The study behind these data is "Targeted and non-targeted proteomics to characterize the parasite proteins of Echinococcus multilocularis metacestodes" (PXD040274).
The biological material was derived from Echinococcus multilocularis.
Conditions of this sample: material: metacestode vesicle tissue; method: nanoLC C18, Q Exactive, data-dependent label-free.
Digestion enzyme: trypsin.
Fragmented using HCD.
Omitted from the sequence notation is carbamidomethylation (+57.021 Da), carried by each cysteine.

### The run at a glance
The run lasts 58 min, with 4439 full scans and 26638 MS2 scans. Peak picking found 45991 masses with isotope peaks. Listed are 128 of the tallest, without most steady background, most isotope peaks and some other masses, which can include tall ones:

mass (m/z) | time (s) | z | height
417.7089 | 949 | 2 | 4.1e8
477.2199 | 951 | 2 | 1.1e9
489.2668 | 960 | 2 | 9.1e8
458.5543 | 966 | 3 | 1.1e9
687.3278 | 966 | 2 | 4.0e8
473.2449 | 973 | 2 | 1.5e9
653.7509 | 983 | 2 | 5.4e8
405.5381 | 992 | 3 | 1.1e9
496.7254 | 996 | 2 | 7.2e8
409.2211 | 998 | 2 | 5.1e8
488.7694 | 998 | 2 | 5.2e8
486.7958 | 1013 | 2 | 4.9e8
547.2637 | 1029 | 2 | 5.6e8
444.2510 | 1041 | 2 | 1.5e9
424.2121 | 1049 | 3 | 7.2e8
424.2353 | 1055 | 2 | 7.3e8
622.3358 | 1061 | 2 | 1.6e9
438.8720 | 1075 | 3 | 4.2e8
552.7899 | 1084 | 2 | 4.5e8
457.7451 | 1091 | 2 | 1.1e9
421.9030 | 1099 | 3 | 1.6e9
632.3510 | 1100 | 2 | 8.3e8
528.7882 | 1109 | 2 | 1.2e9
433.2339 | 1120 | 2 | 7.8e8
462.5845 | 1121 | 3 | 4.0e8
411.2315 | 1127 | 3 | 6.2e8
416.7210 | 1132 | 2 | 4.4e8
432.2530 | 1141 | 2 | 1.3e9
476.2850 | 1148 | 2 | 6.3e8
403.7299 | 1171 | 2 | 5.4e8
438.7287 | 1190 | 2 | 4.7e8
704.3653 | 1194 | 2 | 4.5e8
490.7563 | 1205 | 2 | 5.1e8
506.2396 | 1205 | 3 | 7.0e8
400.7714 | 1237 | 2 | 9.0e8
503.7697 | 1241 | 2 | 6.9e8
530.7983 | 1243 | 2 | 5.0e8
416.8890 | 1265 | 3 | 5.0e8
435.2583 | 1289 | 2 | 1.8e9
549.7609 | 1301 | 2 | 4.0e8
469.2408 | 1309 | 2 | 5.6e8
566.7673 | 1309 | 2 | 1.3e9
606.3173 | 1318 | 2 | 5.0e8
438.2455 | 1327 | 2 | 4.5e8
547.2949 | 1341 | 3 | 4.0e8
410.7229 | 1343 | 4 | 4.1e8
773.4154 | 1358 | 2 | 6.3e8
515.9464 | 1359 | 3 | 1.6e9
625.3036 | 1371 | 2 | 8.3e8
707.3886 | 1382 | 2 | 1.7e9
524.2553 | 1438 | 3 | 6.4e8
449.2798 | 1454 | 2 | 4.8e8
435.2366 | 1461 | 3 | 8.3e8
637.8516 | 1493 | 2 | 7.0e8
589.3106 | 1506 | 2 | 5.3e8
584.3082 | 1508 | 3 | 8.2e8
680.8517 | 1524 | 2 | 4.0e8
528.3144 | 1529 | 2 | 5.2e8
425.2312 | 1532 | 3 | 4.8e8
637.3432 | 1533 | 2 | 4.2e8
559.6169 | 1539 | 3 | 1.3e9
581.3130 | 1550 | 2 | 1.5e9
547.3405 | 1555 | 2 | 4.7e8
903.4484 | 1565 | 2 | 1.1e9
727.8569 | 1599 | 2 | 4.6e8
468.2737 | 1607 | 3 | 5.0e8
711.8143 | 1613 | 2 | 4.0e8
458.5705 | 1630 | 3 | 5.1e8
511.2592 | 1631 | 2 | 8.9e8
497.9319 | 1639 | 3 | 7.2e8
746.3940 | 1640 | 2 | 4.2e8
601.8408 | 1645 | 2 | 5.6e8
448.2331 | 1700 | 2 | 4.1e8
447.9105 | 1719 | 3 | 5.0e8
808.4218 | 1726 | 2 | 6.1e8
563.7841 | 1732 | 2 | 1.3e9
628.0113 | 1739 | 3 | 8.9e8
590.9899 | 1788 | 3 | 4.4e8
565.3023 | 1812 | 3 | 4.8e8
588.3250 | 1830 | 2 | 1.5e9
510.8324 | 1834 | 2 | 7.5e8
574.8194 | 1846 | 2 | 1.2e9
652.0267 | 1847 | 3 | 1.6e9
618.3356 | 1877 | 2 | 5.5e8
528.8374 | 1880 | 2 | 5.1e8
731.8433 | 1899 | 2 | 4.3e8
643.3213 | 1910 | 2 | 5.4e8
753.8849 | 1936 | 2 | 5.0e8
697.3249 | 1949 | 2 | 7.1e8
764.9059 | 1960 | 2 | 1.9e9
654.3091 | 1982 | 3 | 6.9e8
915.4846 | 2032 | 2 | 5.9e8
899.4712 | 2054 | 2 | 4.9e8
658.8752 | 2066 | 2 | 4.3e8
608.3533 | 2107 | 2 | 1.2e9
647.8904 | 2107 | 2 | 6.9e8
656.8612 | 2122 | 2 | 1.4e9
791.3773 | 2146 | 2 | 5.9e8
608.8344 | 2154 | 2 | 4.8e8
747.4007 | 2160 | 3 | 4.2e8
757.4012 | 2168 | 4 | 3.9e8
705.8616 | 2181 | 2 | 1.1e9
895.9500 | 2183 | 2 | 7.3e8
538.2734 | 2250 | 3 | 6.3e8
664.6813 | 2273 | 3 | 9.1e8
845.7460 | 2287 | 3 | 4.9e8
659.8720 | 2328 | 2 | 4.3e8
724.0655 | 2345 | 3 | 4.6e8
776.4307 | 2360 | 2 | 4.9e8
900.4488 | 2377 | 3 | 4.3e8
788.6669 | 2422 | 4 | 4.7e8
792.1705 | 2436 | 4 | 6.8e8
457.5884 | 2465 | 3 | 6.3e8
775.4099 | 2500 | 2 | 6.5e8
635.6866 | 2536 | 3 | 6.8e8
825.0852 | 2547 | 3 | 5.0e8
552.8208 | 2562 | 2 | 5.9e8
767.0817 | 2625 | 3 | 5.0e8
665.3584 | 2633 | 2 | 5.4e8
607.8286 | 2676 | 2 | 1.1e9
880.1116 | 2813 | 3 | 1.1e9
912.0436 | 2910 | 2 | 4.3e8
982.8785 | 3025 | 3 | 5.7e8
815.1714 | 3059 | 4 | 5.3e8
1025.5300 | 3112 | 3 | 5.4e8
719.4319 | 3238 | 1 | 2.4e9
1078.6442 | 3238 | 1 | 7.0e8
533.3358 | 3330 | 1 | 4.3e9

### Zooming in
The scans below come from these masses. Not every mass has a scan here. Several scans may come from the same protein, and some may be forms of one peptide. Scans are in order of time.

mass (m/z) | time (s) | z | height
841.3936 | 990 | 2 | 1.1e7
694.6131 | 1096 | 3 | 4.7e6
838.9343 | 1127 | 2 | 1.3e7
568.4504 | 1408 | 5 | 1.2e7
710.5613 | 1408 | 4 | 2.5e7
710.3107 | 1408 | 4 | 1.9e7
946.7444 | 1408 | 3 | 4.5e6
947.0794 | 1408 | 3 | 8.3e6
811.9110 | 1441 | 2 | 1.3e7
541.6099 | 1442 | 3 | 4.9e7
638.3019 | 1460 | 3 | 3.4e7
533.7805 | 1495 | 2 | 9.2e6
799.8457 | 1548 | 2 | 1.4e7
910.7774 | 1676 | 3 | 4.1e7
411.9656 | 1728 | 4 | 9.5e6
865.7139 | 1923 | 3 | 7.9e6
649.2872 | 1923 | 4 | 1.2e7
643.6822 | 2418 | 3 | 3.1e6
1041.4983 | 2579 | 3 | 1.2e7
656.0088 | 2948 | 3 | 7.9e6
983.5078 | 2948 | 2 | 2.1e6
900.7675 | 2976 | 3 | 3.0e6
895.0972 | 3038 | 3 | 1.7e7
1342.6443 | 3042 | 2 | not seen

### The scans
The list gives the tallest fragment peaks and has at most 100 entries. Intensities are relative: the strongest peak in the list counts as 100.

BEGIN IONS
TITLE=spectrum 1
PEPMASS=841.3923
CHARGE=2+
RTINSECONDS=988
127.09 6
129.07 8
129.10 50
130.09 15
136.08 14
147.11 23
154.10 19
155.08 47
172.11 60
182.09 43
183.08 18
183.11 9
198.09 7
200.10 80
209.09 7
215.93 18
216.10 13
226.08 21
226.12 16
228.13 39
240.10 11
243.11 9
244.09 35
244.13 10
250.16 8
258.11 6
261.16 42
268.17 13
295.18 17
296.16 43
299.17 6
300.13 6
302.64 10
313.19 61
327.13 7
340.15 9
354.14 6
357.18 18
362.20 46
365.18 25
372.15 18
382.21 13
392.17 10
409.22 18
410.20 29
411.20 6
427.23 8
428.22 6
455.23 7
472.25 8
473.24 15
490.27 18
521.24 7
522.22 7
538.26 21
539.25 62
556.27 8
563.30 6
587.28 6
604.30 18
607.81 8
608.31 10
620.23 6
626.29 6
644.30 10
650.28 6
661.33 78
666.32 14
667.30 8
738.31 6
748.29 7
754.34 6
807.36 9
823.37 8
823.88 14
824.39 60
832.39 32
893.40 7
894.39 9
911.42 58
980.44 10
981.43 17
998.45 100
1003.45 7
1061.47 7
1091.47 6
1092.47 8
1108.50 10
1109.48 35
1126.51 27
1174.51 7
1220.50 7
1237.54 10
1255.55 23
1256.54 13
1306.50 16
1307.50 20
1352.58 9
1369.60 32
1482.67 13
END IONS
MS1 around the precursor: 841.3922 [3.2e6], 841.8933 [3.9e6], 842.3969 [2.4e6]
Candidate sequences:
* QALNEQSSYGNQTNK 0.99
Fragment annotation: y1 +K (147.11) | y2 +N (261.16) | y3 +T (362.20) | y4 +Q (490.27) | y5 +N (604.30) | y6 +G (661.33) | y7 +Y (824.39) | y8 +S (911.42) | y9 +S (998.45) | y10 +Q (1126.51) | y11 +E (1255.55) | y12 +N (1369.60) | y13 +L (1482.67) | b2 +QA (200.10) | b3 +L (313.19) | b4 +N (427.23) | b5 +E (556.27) | y1-H2O (129.10) | y1-NH3 (130.09) | y2-NH3 (244.13) | y4-H2O (472.25) | y4-NH3 (473.24) | y5-NH3 (587.28) | y6-NH3 (644.30) | y7-NH3 (807.36) | y8-NH3 (894.39) | y9-H2O (980.44) | y9-NH3 (981.43) | y10-H2O (1108.50) | y10-NH3 (1109.48) | y11-H2O (1237.54) | y12-NH3 (1352.58) | b2-H2O (182.09) | b2-NH3 (183.08) | b3-H2O (295.18) | b3-NH3 (296.16) | b4-H2O (409.22) | b4-NH3 (410.20) | b5-H2O (538.26) | b5-NH3 (539.25) | b6-H2O (666.32) | b6-NH3 (667.30) | b7-NH3 (754.34) | b9-H2O (1003.45) | b11-H2O (1174.51) | a2 (172.11) | precursor-H2O²⁺ (832.39) | int(QS-H2O) (198.09) | int(QS) (216.10) | int(NE-H2O) (226.08) | int(LN) (228.13) | int(EQ-H2O) (240.10) | int(NQ) (243.11) | int(NE) (244.09) | int(EQ) (258.11) | int(ALN) (299.17) | int(GNQ) (300.13) | int(NEQ-H2O) (354.14) | int(LNE) (357.18) | int(NEQ) (372.15) | int(ALNE) (428.22) | Y immonium (136.08)

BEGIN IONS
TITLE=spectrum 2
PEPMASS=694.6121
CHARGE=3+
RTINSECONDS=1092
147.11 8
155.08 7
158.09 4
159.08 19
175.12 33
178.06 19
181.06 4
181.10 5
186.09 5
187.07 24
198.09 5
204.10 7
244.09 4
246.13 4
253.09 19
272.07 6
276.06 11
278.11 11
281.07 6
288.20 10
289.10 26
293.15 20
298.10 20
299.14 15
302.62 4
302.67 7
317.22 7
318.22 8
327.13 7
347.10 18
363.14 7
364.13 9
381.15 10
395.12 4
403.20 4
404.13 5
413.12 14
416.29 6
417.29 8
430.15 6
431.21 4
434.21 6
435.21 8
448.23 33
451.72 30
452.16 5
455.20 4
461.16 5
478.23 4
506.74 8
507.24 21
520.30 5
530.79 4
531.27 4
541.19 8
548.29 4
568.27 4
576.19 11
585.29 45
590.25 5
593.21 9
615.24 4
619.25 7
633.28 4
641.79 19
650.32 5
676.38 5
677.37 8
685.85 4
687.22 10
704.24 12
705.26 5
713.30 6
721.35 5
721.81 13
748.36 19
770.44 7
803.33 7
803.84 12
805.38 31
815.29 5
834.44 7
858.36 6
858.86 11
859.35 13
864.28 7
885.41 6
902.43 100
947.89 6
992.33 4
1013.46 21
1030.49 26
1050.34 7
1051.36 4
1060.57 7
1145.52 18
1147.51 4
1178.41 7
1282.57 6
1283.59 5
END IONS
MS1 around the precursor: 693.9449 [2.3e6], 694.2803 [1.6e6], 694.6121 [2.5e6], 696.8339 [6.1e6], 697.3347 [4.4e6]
Candidate sequences:
* ADCQYCHDQPGYHCIR isolated at M+2 0.99
Fragment annotation: y1 +R (175.12) | y2 +I (288.20) | y3 +C (448.23) | y4 +H (585.29) | y4²⁺ (293.15) | y5 +Y (748.36) | y6 +G (805.38) | y6²⁺ (403.20) | y7 +P (902.43) | y7²⁺ (451.72) | y8 +Q (1030.49) | y9 +D (1145.52) | y10 +H (1282.57) | y10²⁺ (641.79) | y11²⁺ +C (721.81) | b2 +AD (187.07) | b3 +C (347.10) | b8 (1050.34) | b9 +Q (1178.41) | y1-NH3 (158.09) | y3-NH3 (431.21) | y4-NH3 (568.27) | y7-NH3 (885.41) | y8-NH3 (1013.46) | y8-NH3²⁺ (507.24) | y10-NH3²⁺ (633.28) | y11-NH3²⁺ (713.30) | y13-H2O²⁺ (858.36) | y13-NH3²⁺ (858.86) | a2 (159.08) | int(PG) (155.08) | int(DQ) (244.09) | int(HD) (253.09) | int(DC) (276.06) | int(CQ) (289.10) | int(CH) (298.10) | int(HDQ) (381.15) | int(CHD) (413.12) | int(CQY) (452.16) | int(PGYH) (455.20) | int(YCH) (461.16) | int(CHDQ) (541.19) | int(YCHD) (576.19)

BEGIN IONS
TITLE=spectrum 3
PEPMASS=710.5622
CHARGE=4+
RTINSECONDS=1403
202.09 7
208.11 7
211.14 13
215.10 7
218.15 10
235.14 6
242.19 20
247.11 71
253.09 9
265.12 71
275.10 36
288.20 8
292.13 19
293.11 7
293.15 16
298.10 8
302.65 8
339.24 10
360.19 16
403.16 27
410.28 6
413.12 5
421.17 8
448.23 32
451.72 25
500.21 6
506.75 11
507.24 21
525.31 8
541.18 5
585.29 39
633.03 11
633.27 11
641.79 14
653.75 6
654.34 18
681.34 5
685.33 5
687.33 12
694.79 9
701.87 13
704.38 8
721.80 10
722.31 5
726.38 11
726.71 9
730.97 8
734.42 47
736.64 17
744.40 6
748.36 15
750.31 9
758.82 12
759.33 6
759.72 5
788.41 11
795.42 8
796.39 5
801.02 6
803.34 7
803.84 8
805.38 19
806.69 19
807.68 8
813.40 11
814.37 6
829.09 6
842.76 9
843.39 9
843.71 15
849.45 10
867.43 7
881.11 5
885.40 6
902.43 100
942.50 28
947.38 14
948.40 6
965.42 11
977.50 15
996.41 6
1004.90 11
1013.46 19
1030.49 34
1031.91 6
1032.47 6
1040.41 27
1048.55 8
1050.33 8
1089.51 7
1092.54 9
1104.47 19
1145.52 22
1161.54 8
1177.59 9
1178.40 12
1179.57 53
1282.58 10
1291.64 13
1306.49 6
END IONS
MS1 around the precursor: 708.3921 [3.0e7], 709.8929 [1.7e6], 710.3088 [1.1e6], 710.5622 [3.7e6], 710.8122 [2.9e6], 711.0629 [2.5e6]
Candidate sequences:
* EYQPLKADCQYCHDQPGYHCIR isolated at M+1 0.99
Fragment annotation: y2 +IR (288.20) | y3 +C (448.23) | y4 +H (585.29) | y4²⁺ (293.15) | y5 +Y (748.36) | y6 +G (805.38) | y7 +P (902.43) | y7²⁺ (451.72) | y8 +Q (1030.49) | y9 +D (1145.52) | y10 +H (1282.58) | y10²⁺ (641.79) | y11²⁺ +C (721.80) | y12²⁺ +Y (803.34) | y14²⁺ +CQ (947.38) | y15²⁺ +D (1004.90) | y16²⁺ +A (1040.41) | y17²⁺ +K (1104.47) | y17³⁺ (736.64) | y19³⁺ +PL (806.69) | b2 +EY (293.11) | b3 +Q (421.17) | y7-NH3 (885.40) | y8-NH3 (1013.46) | y8-NH3²⁺ (507.24) | y10-NH3²⁺ (633.27) | y16-NH3²⁺ (1031.91) | b2-H2O (275.10) | b3-H2O (403.16) | b4-H2O (500.21) | a2 (265.12) | int(PL) (211.14) | int(LK) (242.19) | int(HD) (253.09) | int(YQ) (292.13) | int(CH) (298.10) | int(PLK) (339.24) | int(PLKA) (410.28) | int(CHD) (413.12) | int(PLKAD) (525.31) | int(CHDQ) (541.18) | int(PLKADC) (685.33) | y12²⁺ 13C (803.84)

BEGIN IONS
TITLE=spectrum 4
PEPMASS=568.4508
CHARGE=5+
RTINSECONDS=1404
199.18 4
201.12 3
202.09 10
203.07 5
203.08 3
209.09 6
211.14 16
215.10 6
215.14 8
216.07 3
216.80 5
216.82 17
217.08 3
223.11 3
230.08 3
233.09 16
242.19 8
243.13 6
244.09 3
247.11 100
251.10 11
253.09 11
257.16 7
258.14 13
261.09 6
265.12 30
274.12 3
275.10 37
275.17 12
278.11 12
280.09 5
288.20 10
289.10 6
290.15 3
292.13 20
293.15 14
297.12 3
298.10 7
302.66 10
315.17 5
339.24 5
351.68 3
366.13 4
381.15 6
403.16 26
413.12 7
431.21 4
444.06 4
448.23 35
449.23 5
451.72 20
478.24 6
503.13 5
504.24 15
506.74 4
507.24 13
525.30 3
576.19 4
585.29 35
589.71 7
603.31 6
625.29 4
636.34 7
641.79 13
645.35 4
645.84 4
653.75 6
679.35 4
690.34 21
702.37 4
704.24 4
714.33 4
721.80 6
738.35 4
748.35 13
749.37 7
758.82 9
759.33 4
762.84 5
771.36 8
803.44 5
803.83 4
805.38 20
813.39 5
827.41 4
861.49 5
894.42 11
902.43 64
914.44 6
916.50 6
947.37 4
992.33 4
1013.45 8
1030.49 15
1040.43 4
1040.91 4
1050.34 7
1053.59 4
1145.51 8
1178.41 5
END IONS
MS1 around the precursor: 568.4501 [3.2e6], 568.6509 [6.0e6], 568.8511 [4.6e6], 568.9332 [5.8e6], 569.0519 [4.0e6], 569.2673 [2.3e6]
Candidate sequences:
* EYQPLKADCQYCHDQPGYHCIR 0.99
Fragment annotation: y2 +IR (288.20) | y3 +C (448.23) | y4 +H (585.29) | y4²⁺ (293.15) | y5 +Y (748.35) | y6 +G (805.38) | y7 +P (902.43) | y7²⁺ (451.72) | y8 +Q (1030.49) | y9 +D (1145.51) | y10²⁺ +H (641.79) | y11²⁺ +C (721.80) | y14²⁺ +CQY (947.37) | y16²⁺ +AD (1040.43) | y3-NH3 (431.21) | y8-NH3 (1013.45) | y8-NH3²⁺ (507.24) | b2-H2O (275.10) | b3-H2O (403.16) | a2 (265.12) | int(KAD) (315.17) | int(PLK) (339.24) | int(HDQ) (381.15) | int(CHD) (413.12) | int(PLKAD) (525.30) | int(YCHD) (576.19)

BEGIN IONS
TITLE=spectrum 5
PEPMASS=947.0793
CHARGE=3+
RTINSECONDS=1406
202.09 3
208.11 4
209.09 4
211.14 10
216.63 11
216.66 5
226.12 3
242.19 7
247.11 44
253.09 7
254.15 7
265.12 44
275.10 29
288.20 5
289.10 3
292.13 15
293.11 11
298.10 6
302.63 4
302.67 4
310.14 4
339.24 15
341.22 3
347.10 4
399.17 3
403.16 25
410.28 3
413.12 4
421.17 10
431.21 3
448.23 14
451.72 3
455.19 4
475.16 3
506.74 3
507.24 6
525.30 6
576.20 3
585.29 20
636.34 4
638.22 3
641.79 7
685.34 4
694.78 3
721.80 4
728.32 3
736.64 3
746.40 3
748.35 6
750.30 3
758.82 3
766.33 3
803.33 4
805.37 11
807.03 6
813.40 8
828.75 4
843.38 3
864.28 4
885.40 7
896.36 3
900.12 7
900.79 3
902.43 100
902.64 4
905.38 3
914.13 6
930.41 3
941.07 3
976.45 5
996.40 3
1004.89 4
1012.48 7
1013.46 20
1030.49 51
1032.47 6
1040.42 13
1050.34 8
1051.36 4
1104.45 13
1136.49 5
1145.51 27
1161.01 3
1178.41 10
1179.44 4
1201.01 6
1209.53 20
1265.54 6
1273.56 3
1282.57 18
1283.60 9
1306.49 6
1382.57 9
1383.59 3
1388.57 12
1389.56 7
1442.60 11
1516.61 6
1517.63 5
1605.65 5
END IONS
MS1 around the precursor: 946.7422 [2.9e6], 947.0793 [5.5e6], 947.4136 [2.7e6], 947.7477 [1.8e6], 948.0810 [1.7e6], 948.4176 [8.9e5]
Candidate sequences:
* EYQPLKADCQYCHDQPGYHCIR isolated at M+1 0.99
Fragment annotation: y2 +IR (288.20) | y3 +C (448.23) | y4 +H (585.29) | y5 +Y (748.35) | y6 +G (805.37) | y7 +P (902.43) | y7²⁺ (451.72) | y8 +Q (1030.49) | y9 +D (1145.51) | y10 +H (1282.57) | y10²⁺ (641.79) | y11 +C (1442.60) | y11²⁺ (721.80) | y12 +Y (1605.65) | y12²⁺ (803.33) | y15²⁺ +DCQ (1004.89) | y16²⁺ +A (1040.42) | y17²⁺ +K (1104.45) | y18²⁺ +L (1161.01) | y19²⁺ +P (1209.53) | y20²⁺ +Q (1273.56) | b2 +EY (293.11) | b3 +Q (421.17) | y3-NH3 (431.21) | y7-NH3 (885.40) | y8-NH3 (1013.46) | y8-NH3²⁺ (507.24) | y10-NH3 (1265.54) | y15-NH3²⁺ (996.40) | y19-NH3²⁺ (1201.01) | b2-H2O (275.10) | b3-H2O (403.16) | b14-NH3²⁺ (896.36) | a2 (265.12) | precursor-NH3³⁺ (941.07) | int(PL) (211.14) | int(QP) (226.12) | int(LK) (242.19) | int(HD) (253.09) | int(CQ) (289.10) | int(YQ) (292.13) | int(CH) (298.10) | int(PLK) (339.24) | int(ADC) (347.10) | int(PLKA) (410.28) | int(CHD) (413.12) | int(ADCQ) (475.16) | int(PLKAD) (525.30) | int(PGYHCI) (728.32)

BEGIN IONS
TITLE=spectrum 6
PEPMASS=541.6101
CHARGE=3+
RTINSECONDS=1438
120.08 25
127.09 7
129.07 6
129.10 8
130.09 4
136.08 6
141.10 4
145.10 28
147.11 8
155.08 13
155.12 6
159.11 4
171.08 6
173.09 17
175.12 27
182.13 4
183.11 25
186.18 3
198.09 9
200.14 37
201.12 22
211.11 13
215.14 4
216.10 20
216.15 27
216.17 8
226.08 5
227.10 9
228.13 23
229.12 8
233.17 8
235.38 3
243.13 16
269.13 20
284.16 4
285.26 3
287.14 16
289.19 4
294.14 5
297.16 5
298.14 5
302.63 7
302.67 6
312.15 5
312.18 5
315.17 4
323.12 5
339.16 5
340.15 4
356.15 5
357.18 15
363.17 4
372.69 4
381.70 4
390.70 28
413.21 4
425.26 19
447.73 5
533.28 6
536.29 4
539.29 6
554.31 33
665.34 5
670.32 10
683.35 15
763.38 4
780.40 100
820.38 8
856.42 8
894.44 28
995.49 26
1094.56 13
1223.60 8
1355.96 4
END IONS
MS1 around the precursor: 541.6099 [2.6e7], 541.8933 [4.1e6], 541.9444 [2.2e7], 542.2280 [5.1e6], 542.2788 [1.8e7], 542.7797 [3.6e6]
Candidate sequences:
* ATNLEVTNPEELHR 0.99
Fragment annotation: y1 +R (175.12) | y2 +H (312.18) | y3 +L (425.26) | y4 +E (554.31) | y5 +E (683.35) | y6 +P (780.40) | y6²⁺ (390.70) | y7 +N (894.44) | y7²⁺ (447.73) | y8 +T (995.49) | y9 +V (1094.56) | y10 +E (1223.60) | b2 +AT (173.09) | b3 +N (287.14) | y4-H2O (536.29) | y5-H2O (665.34) | y6-NH3 (763.38) | y6-H2O²⁺ (381.70) | b2-H2O (155.08) | b3-H2O (269.13) | a2 (145.10) | int(VT-H2O) (183.11) | int(TN-H2O) (198.09) | int(VT) (201.12) | int(EV-H2O) (211.11) | int(LE-CO) (215.14) | int(TN) (216.10) | int(PE) (227.10) | int(EV) (229.12) | int(LE) (243.13) | int(NLE-H2O) (339.16) | int(PEE) (356.15) | int(NLE) (357.18)
Probably co-isolated: QVSVMSYAAK (2+, m/z 542.28): y1 (147.11) | b2 (228.13) | y3 (289.19) | y5 (539.29) | y6 (670.32) | y8 (856.42)

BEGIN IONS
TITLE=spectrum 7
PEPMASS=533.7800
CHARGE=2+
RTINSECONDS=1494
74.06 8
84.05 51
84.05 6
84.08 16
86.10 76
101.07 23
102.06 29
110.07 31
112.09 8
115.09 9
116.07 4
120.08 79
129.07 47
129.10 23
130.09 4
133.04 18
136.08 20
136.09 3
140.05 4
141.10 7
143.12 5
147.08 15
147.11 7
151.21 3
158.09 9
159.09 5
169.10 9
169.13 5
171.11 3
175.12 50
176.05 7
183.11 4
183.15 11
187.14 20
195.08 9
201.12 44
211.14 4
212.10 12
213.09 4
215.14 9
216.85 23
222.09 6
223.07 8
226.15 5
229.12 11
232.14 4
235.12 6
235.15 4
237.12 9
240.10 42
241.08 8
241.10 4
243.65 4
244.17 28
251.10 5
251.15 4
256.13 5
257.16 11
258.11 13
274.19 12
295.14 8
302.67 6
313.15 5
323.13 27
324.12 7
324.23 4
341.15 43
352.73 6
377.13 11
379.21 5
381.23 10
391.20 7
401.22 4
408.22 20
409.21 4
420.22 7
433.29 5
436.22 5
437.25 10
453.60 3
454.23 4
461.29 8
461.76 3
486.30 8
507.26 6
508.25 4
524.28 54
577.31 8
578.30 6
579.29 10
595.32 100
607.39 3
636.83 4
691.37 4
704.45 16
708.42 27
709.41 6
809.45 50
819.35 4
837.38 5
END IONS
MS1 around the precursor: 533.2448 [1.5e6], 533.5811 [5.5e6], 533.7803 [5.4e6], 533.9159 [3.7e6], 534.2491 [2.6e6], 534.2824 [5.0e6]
Candidate sequences:
* EQTLASYVR 0.99
Fragment annotation: y1 +R (175.12) | y2 +V (274.19) | y3 +Y (437.25) | y4 +S (524.28) | y5 +A (595.32) | y7 +TL (809.45) | b2 +EQ (258.11) | y1-NH3 (158.09) | y2-NH3 (257.16) | y3-NH3 (420.22) | y4-NH3 (507.26) | y5-H2O (577.31) | y5-NH3 (578.30) | b2-H2O (240.10) | b2-NH3 (241.08) | b3-H2O (341.15) | b4-H2O (454.23) | a1 (102.06) | T immonium (74.06) | E-H2O immonium (84.05) | L/I immonium (86.10) | Q immonium (101.07) | R-NH3 immonium (112.09) | Y immonium (136.08)

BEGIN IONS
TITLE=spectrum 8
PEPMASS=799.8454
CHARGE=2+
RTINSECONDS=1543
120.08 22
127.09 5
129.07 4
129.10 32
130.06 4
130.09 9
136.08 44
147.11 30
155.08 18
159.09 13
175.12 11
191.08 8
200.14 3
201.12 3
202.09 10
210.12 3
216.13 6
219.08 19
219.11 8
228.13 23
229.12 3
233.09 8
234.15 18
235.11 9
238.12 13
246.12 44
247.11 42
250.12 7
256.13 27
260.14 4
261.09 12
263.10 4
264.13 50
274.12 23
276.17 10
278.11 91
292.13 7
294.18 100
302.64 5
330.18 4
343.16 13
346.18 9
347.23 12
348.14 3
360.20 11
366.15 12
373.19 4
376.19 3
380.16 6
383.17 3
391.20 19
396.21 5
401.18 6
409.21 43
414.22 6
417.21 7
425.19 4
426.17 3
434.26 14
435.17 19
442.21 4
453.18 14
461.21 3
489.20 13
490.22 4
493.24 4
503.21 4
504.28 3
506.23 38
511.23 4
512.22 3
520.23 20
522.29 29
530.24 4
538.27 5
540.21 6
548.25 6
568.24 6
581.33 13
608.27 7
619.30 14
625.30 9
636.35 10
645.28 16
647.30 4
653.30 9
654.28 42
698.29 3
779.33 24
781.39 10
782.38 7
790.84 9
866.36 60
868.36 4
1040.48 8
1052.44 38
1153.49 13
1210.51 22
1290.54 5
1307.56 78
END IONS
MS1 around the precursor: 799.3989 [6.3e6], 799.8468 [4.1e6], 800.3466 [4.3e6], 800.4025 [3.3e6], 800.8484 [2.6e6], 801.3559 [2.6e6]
Candidate sequences:
* QYPGTWSCVCGQR 0.99
Fragment annotation: y1 +R (175.12) | y3 +GQ (360.20) | y4 +C (520.23) | y5 +V (619.30) | y6 +C (779.33) | y7 +S (866.36) | y8 +W (1052.44) | y9 +T (1153.49) | y10 +G (1210.51) | y11 +P (1307.56) | y11²⁺ (654.28) | b2 +QY (292.13) | y9-H2O²⁺ (568.24) | y11-NH3 (1290.54) | y11-H2O²⁺ (645.28) | b2-H2O (274.12) | a2 (264.13) | precursor-H2O²⁺ (790.84) | int(PGT-H2O) (238.12) | int(PGT) (256.13) | int(PGTW) (442.21) | Y immonium (136.08) | W immonium (159.09)

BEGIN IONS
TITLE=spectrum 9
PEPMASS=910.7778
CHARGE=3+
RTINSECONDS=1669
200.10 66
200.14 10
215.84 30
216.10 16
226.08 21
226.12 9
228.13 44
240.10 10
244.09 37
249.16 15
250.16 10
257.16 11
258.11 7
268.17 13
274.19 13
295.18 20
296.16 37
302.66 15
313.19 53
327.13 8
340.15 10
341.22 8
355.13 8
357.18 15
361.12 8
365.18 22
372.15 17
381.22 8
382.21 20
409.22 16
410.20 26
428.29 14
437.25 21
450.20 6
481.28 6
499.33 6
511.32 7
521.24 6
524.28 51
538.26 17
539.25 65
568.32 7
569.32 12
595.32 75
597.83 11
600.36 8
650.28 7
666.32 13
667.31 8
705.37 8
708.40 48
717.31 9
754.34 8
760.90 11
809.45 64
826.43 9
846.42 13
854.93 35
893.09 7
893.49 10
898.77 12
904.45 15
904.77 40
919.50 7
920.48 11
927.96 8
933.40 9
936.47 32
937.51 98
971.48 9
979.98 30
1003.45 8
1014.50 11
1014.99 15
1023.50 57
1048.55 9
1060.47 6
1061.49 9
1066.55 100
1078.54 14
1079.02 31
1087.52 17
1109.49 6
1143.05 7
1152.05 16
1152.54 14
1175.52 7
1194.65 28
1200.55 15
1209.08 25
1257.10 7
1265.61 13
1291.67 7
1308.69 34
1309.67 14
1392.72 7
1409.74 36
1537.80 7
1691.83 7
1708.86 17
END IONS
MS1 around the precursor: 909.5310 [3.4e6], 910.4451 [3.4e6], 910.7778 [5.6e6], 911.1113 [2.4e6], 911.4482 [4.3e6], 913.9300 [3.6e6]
Candidate sequences:
* QALNEQSSYGNQTNKEQTLASYVR isolated at M+1 0.99
Fragment annotation: y2 +VR (274.19) | y3 +Y (437.25) | y4 +S (524.28) | y5 +A (595.32) | y6 +L (708.40) | y7 +T (809.45) | y8 +Q (937.51) | y9 +E (1066.55) | y10 +K (1194.65) | y10²⁺ (597.83) | y11 +N (1308.69) | y12 +T (1409.74) | y12²⁺ (705.37) | y13 +Q (1537.80) | y14²⁺ +N (826.43) | y15 +G (1708.86) | y15²⁺ (854.93) | y16²⁺ +Y (936.47) | y17²⁺ +S (979.98) | y18²⁺ +S (1023.50) | y19²⁺ +Q (1087.52) | y20²⁺ +E (1152.05) | y21²⁺ +N (1209.08) | y22²⁺ +L (1265.61) | b2 +QA (200.10) | b3 +L (313.19) | y2-NH3 (257.16) | y8-H2O (919.50) | y8-NH3 (920.48) | y9-H2O (1048.55) | y11-NH3 (1291.67) | y12-NH3 (1392.72) | y13-NH3²⁺ (760.90) | y15-NH3 (1691.83) | y15-NH3²⁺ (846.42) | y16-NH3²⁺ (927.96) | y18-H2O²⁺ (1014.50) | y18-NH3²⁺ (1014.99) | y19-NH3²⁺ (1079.02) | y20-H2O²⁺ (1143.05) | y21-NH3²⁺ (1200.55) | y22-NH3²⁺ (1257.10) | b3-H2O (295.18) | b3-NH3 (296.16) | b4-H2O (409.22) | b4-NH3 (410.20) | b5-H2O (538.26) | b5-NH3 (539.25) | b6-H2O (666.32) | b7-NH3 (754.34) | b9-H2O (1003.45) | b10-H2O (1060.47) | precursor-NH3³⁺ (904.77) | int(LN-CO) (200.14) | int(QS) (216.10) | int(NE-H2O) (226.08) | int(LN) (228.13) | int(EQ-H2O) (240.10) | int(NE) (244.09) | int(EQ) (258.11) | int(LNE) (357.18)

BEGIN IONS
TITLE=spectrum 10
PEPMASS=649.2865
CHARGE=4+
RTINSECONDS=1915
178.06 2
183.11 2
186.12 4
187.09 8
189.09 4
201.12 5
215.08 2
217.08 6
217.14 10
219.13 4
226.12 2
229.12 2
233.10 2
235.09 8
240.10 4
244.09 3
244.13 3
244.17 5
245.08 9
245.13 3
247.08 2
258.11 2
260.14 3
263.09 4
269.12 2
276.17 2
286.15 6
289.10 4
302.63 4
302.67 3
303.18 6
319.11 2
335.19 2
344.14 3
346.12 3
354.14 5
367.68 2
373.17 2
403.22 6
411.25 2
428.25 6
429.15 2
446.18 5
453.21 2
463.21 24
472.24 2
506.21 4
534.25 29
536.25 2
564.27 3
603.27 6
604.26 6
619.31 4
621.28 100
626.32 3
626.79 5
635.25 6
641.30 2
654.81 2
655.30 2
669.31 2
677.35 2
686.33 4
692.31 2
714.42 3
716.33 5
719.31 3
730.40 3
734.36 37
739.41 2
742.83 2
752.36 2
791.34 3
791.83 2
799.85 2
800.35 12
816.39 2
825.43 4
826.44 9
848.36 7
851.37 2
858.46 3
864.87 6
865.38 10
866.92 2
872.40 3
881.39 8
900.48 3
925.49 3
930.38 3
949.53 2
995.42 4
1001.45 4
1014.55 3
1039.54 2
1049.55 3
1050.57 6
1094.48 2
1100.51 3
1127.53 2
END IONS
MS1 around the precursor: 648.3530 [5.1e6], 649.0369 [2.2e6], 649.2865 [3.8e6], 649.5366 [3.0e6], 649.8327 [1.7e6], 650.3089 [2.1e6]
Candidate sequences:
* MMKDEVFKQDMTDEMLSACQR isolated at M+1 0.99
Fragment annotation: y2 +QR (303.18) | y3 +C (463.21) | y4 +A (534.25) | y5 +S (621.28) | y6 +L (734.36) | y6²⁺ (367.68) | b2 +MM (263.09) | b4 +KD (506.21) | b5 +E (635.25) | b7 +VF (881.39) | b10²⁺ +KQD (626.79) | b11²⁺ +M (692.31) | b12²⁺ +T (742.83) | b13²⁺ +D (800.35) | b14²⁺ +E (864.87) | b15²⁺ +M (930.38) | y2-NH3 (286.15) | y3-NH3 (446.18) | y5-H2O (603.27) | y5-NH3 (604.26) | y5-NH3²⁺ (302.63) | y14-NH3²⁺ (848.36) | b2-H2O (245.08) | b3-H2O (373.17) | b3-H2O²⁺ (187.09) | b13-H2O²⁺ (791.34) | b13-NH3²⁺ (791.83) | a2 (235.09) | int(LS-H2O) (183.11) | int(TD-CO) (189.09) | int(LS) (201.12) | int(MT-H2O) (215.08) | int(TD) (217.08) | int(ML-CO) (217.14) | int(EV) (229.12) | int(MT) (233.10) | int(QD) (244.09) | int(KD) (244.13) | int(ML) (245.13) | int(DM) (247.08) | int(MK) (260.14) | int(FK) (276.17) | int(CQ) (289.10) | int(SAC) (319.11) | int(DEV) (344.14) | int(TDE) (346.12) | int(KDEV) (472.24)

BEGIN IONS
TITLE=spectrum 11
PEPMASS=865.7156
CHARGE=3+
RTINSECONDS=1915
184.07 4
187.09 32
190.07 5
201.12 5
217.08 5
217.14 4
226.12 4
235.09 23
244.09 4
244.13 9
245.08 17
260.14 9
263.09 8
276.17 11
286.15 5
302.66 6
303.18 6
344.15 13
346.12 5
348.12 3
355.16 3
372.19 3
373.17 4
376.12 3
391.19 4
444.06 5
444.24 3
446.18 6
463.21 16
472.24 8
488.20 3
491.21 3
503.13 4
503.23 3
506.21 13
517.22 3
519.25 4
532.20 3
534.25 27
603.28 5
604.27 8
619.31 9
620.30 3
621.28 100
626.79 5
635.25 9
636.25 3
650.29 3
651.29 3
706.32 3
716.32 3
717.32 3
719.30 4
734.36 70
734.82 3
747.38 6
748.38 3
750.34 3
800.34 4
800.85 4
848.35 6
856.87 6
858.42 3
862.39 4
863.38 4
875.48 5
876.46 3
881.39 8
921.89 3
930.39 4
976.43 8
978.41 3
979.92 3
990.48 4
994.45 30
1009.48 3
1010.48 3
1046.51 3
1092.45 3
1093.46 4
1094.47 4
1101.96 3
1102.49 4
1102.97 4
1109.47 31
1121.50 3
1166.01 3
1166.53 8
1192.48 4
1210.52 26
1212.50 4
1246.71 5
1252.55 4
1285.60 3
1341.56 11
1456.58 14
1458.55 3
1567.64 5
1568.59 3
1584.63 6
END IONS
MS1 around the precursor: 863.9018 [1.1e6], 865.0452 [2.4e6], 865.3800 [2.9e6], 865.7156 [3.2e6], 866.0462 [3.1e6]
Candidate sequences:
* MMKDEVFKQDMTDEMLSACQR isolated at M+2 0.99
Fragment annotation: y2 +QR (303.18) | y3 +C (463.21) | y4 +A (534.25) | y5 +S (621.28) | y6 +L (734.36) | y8 +EM (994.45) | y9 +D (1109.47) | y10 +T (1210.52) | y11 +M (1341.56) | y12 +D (1456.58) | y13 +Q (1584.63) | y14²⁺ +K (856.87) | y16²⁺ +VF (979.92) | y18²⁺ +DE (1101.96) | y19²⁺ +K (1166.01) | b2 +MM (263.09) | b3 +K (391.19) | b4 +D (506.21) | b5 +E (635.25) | b7 +VF (881.39) | b8 +K (1009.48) | b10 +QD (1252.55) | b10²⁺ (626.79) | b13²⁺ +MTD (800.34) | b15²⁺ +EM (930.39) | y2-NH3 (286.15) | y3-NH3 (446.18) | y4-NH3 (517.22) | y6-NH3 (717.32) | y8-H2O (976.43) | y9-NH3 (1092.45) | y13-NH3 (1567.64) | y14-NH3²⁺ (848.35) | y18-NH3²⁺ (1093.46) | b2-H2O (245.08) | b3-H2O (373.17) | b3-H2O²⁺ (187.09) | b4-H2O (488.20) | b6-H2O (716.32) | b7-H2O (863.38) | b15-NH3²⁺ (921.89) | b16-NH3²⁺ (978.41) | a2 (235.09) | int(LS) (201.12) | int(TD) (217.08) | int(QD) (244.09) | int(KD) (244.13) | int(MK) (260.14) | int(FK) (276.17) | int(DEV) (344.15) | int(TDE) (346.12) | int(DMT) (348.12) | int(KQD) (372.19) | int(DEM) (376.12) | int(KDEV) (472.24) | int(DEVF) (491.21) | int(KQDM) (503.23) | int(FKQD) (519.25) | b8 13C (1010.48)

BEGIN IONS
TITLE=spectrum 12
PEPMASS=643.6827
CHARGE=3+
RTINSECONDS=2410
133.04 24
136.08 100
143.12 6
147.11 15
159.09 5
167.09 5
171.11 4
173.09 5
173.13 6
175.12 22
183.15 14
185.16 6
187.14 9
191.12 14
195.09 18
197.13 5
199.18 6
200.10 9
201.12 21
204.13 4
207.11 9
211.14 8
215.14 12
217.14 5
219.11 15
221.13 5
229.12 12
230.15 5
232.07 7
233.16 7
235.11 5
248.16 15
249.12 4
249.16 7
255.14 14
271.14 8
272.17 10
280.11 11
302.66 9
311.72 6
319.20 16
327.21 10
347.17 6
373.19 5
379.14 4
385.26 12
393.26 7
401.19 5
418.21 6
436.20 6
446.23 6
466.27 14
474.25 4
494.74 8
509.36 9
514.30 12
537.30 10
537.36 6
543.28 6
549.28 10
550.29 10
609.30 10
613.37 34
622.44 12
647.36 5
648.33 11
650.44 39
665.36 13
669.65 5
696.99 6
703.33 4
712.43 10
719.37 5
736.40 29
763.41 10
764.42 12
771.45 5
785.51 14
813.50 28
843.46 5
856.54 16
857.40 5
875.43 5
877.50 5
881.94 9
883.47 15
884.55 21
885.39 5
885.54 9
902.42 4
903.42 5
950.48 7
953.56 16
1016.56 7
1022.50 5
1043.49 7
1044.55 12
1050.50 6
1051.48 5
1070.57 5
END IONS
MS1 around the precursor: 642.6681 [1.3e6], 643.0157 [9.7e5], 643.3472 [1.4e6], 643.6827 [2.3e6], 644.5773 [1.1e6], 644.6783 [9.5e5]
Candidate sequences:
* IGRPILYACFAQAFATK isolated at M+2 0.99
Fragment annotation: y1 +K (147.11) | y2 +T (248.16) | y3 +A (319.20) | y4 +F (466.27) | y5 +A (537.30) | y6 +Q (665.36) | y7 +A (736.40) | y8 +F (883.47) | y9 +C (1043.49) | b2 +IG (171.11) | b3 +R (327.21) | b5 +PI (537.36) | b6 +L (650.44) | b7 +Y (813.50) | b8 +A (884.55) | b9 +C (1044.55) | y2-H2O (230.15) | y6-H2O (647.36) | y6-NH3 (648.33) | y7-NH3 (719.37) | b16-H2O²⁺ (881.94) | a2 (143.12) | a5 (509.36) | a6 (622.44) | a7 (785.51) | a8 (856.54) | a9 (1016.56) | int(AQA) (271.14) | int(FAQ) (347.17) | int(ACF) (379.14) | int(FAQA) (418.21) | C(cam) immonium (133.04) | Y immonium (136.08)

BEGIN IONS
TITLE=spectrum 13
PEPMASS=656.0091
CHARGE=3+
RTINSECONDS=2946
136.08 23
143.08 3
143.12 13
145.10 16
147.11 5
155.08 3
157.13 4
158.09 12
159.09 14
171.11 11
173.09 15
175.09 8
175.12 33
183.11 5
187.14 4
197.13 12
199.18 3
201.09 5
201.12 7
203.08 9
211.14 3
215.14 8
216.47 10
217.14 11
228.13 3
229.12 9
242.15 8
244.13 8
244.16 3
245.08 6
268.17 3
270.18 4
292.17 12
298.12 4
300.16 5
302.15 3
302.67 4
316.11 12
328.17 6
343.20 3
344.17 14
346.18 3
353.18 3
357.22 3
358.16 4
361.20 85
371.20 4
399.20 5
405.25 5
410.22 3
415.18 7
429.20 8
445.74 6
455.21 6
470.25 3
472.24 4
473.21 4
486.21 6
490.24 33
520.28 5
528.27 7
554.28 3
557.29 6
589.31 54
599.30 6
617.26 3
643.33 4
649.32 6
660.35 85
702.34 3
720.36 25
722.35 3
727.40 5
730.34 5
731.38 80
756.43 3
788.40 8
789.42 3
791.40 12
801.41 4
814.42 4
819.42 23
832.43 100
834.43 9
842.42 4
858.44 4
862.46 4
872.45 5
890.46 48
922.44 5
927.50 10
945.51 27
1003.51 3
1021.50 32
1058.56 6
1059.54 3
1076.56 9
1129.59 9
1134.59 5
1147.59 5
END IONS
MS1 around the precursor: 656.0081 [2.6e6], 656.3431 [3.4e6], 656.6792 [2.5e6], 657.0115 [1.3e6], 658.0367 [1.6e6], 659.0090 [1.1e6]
Candidate sequences:
* YKLDEAVAMLTAAVEWR 0.99
Fragment annotation: y1 +R (175.12) | y2 +W (361.20) | y3 +E (490.24) | y4 +V (589.31) | y5 +A (660.35) | y6 +A (731.38) | y7 +T (832.43) | y8 +L (945.51) | y9 +M (1076.56) | y10 +A (1147.59) | b2 +YK (292.17) | b3 +L (405.25) | b4 +D (520.28) | b5 +E (649.32) | b6 +A (720.36) | b7 +V (819.42) | b7²⁺ (410.22) | b8 +A (890.46) | b8²⁺ (445.74) | b9 +M (1021.50) | b10 +L (1134.59) | y1-NH3 (158.09) | y2-NH3 (344.17) | y3-NH3 (473.21) | y7-H2O (814.42) | y8-H2O (927.50) | y9-NH3 (1059.54) | y10-H2O (1129.59) | b6-H2O (702.34) | b7-H2O (801.41) | b8-H2O (872.45) | int(AA) (143.08) | int(AV-CO) (143.12) | int(TA-CO) (145.10) | int(TA-H2O) (155.08) | int(AV) (171.11) | int(TA) (173.09) | int(AM-CO) (175.09) | int(LT-CO) (187.14) | int(LT-H2O) (197.13) | int(EA) (201.09) | int(LD-CO) (201.12) | int(AM) (203.08) | int(LT) (215.14) | int(LD) (229.12) | int(AVA) (242.15) | int(TAA) (244.13) | int(DE) (245.08) | int(EAV) (300.16) | int(VAM) (302.15) | int(DEA) (316.11) | int(MLT-H2O) (328.17) | int(TAAV) (343.20) | int(MLT) (346.18) | int(KLD) (357.22) | int(LDE) (358.16) | int(DEAV) (415.18) | int(LDEA) (429.20) | Y immonium (136.08) | W immonium (159.09)

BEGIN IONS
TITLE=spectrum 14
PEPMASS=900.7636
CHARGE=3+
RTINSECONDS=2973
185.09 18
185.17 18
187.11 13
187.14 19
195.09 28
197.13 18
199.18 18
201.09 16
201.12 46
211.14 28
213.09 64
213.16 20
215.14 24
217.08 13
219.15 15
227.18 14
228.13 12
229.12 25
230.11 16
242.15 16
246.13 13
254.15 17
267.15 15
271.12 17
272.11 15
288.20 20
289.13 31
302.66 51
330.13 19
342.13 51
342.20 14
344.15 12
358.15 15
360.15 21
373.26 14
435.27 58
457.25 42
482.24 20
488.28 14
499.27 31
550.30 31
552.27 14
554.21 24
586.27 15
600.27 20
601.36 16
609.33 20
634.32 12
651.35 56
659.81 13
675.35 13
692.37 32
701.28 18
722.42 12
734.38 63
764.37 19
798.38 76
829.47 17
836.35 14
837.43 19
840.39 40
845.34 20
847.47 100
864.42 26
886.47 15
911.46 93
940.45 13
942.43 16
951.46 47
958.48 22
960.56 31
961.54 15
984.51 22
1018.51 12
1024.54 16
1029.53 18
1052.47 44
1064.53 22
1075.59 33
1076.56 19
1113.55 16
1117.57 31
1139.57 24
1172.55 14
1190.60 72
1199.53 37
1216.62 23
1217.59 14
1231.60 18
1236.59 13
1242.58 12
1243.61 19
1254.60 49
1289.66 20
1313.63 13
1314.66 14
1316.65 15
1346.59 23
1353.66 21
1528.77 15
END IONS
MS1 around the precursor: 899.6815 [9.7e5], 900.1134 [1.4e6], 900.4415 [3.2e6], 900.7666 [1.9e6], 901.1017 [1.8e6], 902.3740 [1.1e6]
Candidate sequences:
* CKPLPDEPDFFVDDIIM(+15.99)TDFLR isolated at M+1 0.99
Fragment annotation: y2 +LR (288.20) | y3 +F (435.27) | y4 +D (550.30) | y5 +T (651.35) | y6 +M(+15.99) (798.38) | y7 +I (911.46) | y8 +I (1024.54) | y9 +D (1139.57) | y10 +D (1254.60) | y11 +V (1353.66) | b2 +CK (289.13) | b4 +PL (499.27) | b7 +PDE (840.39) | b9 +PD (1052.47) | b10 +F (1199.53) | b10²⁺ (600.27) | b11 +F (1346.59) | b16²⁺ (951.46) | y5-NH3 (634.32) | y6-CH4SO (734.38) | y7-CH4SO (847.47) | y10-CH4SO (1190.60) | y10-H2O (1236.59) | b2-H2O (271.12) | b2-NH3 (272.11) | b4-NH3 (482.24) | b16-H2O²⁺ (942.43) | int(VDD) (330.13) | int(PDE) (342.13) | int(DII) (342.20) | int(DDI) (344.15) | int(PDF) (360.15) | int(PLPDE) (552.27) | int(PDEPDF) (701.28)

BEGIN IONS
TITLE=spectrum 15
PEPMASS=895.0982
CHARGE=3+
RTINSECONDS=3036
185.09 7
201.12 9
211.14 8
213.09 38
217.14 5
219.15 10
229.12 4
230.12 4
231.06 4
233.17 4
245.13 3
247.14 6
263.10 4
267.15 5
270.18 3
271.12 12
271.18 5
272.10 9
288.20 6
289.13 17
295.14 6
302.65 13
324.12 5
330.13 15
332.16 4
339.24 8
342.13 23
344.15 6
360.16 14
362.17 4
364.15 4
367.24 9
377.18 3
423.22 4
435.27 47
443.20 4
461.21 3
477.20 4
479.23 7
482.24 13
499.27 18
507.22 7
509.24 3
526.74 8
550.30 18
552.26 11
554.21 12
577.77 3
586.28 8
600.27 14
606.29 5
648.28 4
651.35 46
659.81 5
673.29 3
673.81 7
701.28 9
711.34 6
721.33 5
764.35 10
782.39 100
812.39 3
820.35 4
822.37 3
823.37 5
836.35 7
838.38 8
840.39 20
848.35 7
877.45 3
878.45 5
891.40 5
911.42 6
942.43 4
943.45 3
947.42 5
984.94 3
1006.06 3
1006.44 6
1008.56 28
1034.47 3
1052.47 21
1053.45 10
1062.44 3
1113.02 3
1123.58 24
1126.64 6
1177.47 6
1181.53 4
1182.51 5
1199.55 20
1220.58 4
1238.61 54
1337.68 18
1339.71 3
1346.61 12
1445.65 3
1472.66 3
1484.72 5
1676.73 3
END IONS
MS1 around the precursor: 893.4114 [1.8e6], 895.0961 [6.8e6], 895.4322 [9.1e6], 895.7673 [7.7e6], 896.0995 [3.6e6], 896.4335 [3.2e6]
Candidate sequences:
* CKPLPDEPDFFVDDIIMTDFLR 0.99
Fragment annotation: y2 +LR (288.20) | y3 +F (435.27) | y4 +D (550.30) | y5 +T (651.35) | y6 +M (782.39) | y8 +II (1008.56) | y9 +D (1123.58) | y10 +D (1238.61) | y11 +V (1337.68) | b2 +CK (289.13) | b4 +PL (499.27) | b6 +PD (711.34) | b7 +E (840.39) | b9 +PD (1052.47) | b9²⁺ (526.74) | b10 +F (1199.55) | b10²⁺ (600.27) | b11 +F (1346.61) | b11²⁺ (673.81) | b14²⁺ +VDD (838.38) | y2-NH3 (271.18) | y7-H2O (877.45) | y7-NH3 (878.45) | b2-H2O (271.12) | b2-NH3 (272.10) | b4-NH3 (482.24) | b7-NH3 (823.37) | b9-H2O (1034.47) | b10-H2O (1181.53) | b10-NH3 (1182.51) | int(PD-CO) (185.09) | int(DI-CO) (201.12) | int(PL) (211.14) | int(PD) (213.09) | int(IM-CO) (217.14) | int(FV-CO) (219.15) | int(DI) (229.12) | int(DD) (231.06) | int(IM) (245.13) | int(FV) (247.14) | int(DF) (263.10) | int(FF-CO) (267.15) | int(FF) (295.14) | int(PDE-H2O) (324.12) | int(VDD) (330.13) | int(KPL) (339.24) | int(PDE) (342.13) | int(DDI) (344.15) | int(PDF) (360.16) | int(FVD) (362.17) | int(TDF) (364.15) | int(PLPD) (423.22) | int(FVDD) (477.20) | int(PDFF) (507.22) | int(DFFV) (509.24) | int(PLPDE) (552.26) | int(PDEPD) (554.21) | int(PDFFV) (606.29) | int(PDEPDF) (701.28)

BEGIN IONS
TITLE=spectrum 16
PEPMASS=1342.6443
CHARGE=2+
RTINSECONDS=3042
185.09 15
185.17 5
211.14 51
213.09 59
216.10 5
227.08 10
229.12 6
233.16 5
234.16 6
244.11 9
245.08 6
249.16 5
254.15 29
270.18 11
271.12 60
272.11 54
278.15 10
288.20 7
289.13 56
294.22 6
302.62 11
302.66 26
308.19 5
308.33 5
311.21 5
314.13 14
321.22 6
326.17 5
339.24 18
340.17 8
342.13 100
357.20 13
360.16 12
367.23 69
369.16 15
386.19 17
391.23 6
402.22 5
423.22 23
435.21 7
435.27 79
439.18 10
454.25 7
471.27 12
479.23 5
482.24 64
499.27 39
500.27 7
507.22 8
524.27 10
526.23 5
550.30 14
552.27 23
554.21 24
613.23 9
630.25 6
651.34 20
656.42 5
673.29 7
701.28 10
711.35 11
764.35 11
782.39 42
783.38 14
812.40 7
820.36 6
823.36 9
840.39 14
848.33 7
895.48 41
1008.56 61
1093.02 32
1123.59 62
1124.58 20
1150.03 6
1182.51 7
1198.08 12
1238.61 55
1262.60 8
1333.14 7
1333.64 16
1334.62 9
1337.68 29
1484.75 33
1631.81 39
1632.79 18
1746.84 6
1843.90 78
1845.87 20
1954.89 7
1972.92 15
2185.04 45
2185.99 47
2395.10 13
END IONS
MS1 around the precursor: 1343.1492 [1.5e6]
Candidate sequences:
* CKPLPDEPDFFVDDIIMTDFLR isolated at M+1 0.99
Fragment annotation: y2 +LR (288.20) | y3 +F (435.27) | y4 +D (550.30) | y5 +T (651.34) | y6 +M (782.39) | y7 +I (895.48) | y8 +I (1008.56) | y9 +D (1123.59) | y10 +D (1238.61) | y11 +V (1337.68) | y12 +F (1484.75) | y13 +F (1631.81) | y14 +D (1746.84) | y15 +P (1843.90) | y16 +E (1972.92) | y18²⁺ +PD (1093.02) | y20²⁺ +PL (1198.08) | b2 +CK (289.13) | b3 +P (386.19) | b4 +L (499.27) | b6 +PD (711.35) | b7 +E (840.39) | b2-H2O (271.12) | b2-NH3 (272.11) | b3-NH3 (369.16) | b4-NH3 (482.24) | b10-NH3 (1182.51) | a4 (471.27) | a7 (812.40) | precursor-H2O²⁺ (1333.14) | precursor-NH3²⁺ (1333.64) | int(PD-CO) (185.09) | int(PL) (211.14) | int(PD) (213.09) | int(DI) (229.12) | int(DE) (245.08) | int(PLP) (308.19) | int(LPD) (326.17) | int(KPL) (339.24) | int(PDE) (342.13) | int(PDF) (360.16) | int(PLPD) (423.22) | int(PDEP) (439.18) | int(PDFF) (507.22) | int(PLPDE) (552.27) | int(PDEPD) (554.21) | int(PDEPDF) (701.28)

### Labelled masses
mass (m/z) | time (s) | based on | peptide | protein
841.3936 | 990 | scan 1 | QALNEQSSYGNQTNK | Dynein light chain (A0A068YAT4)
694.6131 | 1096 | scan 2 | ADCQYCHDQPGYHCIR isolated at M+2 | Retinaldehyde binding protein (A0A068YGH9)
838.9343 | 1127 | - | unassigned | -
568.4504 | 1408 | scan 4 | EYQPLKADCQYCHDQPGYHCIR | Retinaldehyde binding protein (A0A068YGH9)
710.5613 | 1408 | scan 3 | EYQPLKADCQYCHDQPGYHCIR isolated at M+1 | Retinaldehyde binding protein (A0A068YGH9)
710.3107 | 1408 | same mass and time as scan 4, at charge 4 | EYQPLKADCQYCHDQPGYHCIR | Retinaldehyde binding protein (A0A068YGH9)
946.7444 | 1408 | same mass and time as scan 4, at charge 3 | EYQPLKADCQYCHDQPGYHCIR | Retinaldehyde binding protein (A0A068YGH9)
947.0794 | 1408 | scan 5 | EYQPLKADCQYCHDQPGYHCIR isolated at M+1 | Retinaldehyde binding protein (A0A068YGH9)
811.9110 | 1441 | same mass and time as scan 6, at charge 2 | ATNLEVTNPEELHR | Retinaldehyde binding protein (A0A068YGH9)
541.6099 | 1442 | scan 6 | ATNLEVTNPEELHR | Retinaldehyde binding protein (A0A068YGH9)
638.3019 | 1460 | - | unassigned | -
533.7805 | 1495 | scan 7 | EQTLASYVR | Dynein light chain (A0A068YAT4)
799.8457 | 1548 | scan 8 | QYPGTWSCVCGQR | Dynein light chain (A0A068YAT4)
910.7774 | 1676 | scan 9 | QALNEQSSYGNQTNKEQTLASYVR isolated at M+1 | Dynein light chain (A0A068YAT4)
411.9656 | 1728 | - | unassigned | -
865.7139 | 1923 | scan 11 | MMKDEVFKQDMTDEMLSACQR isolated at M+2 | Dynein light chain (A0A068YAT4)
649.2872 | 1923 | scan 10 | MMKDEVFKQDMTDEMLSACQR isolated at M+1 | Dynein light chain (A0A068YAT4)
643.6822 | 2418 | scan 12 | IGRPILYACFAQAFATK isolated at M+2 | Retinaldehyde binding protein (A0A068YGH9)
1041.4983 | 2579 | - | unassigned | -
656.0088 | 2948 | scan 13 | YKLDEAVAMLTAAVEWR | Retinaldehyde binding protein (A0A068YGH9)
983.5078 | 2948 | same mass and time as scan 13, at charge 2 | YKLDEAVAMLTAAVEWR | Retinaldehyde binding protein (A0A068YGH9)
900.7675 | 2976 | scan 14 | CKPLPDEPDFFVDDIIM(+15.99)TDFLR isolated at M+1 | Retinaldehyde binding protein (A0A068YGH9)
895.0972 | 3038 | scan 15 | CKPLPDEPDFFVDDIIMTDFLR | Retinaldehyde binding protein (A0A068YGH9)
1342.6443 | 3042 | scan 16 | CKPLPDEPDFFVDDIIMTDFLR isolated at M+1 | Retinaldehyde binding protein (A0A068YGH9)

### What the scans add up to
- Scans 1, 7, 8, 9, 10 and 11: 5 peptides of Dynein light chain (EmuJ_000683300, A0A068YAT4). These scans cover residues 6-26, 30-53 and 59-71 of its 102 residues.
- Scans 2, 3, 4, 5, 6, 12, 13, 14, 15 and 16: 6 peptides of Retinaldehyde binding protein (EmuJ_001146700, A0A068YGH9). These scans cover residues 10-23, 36-57, 61-77, 79-100 and 107-123 of its 355 residues.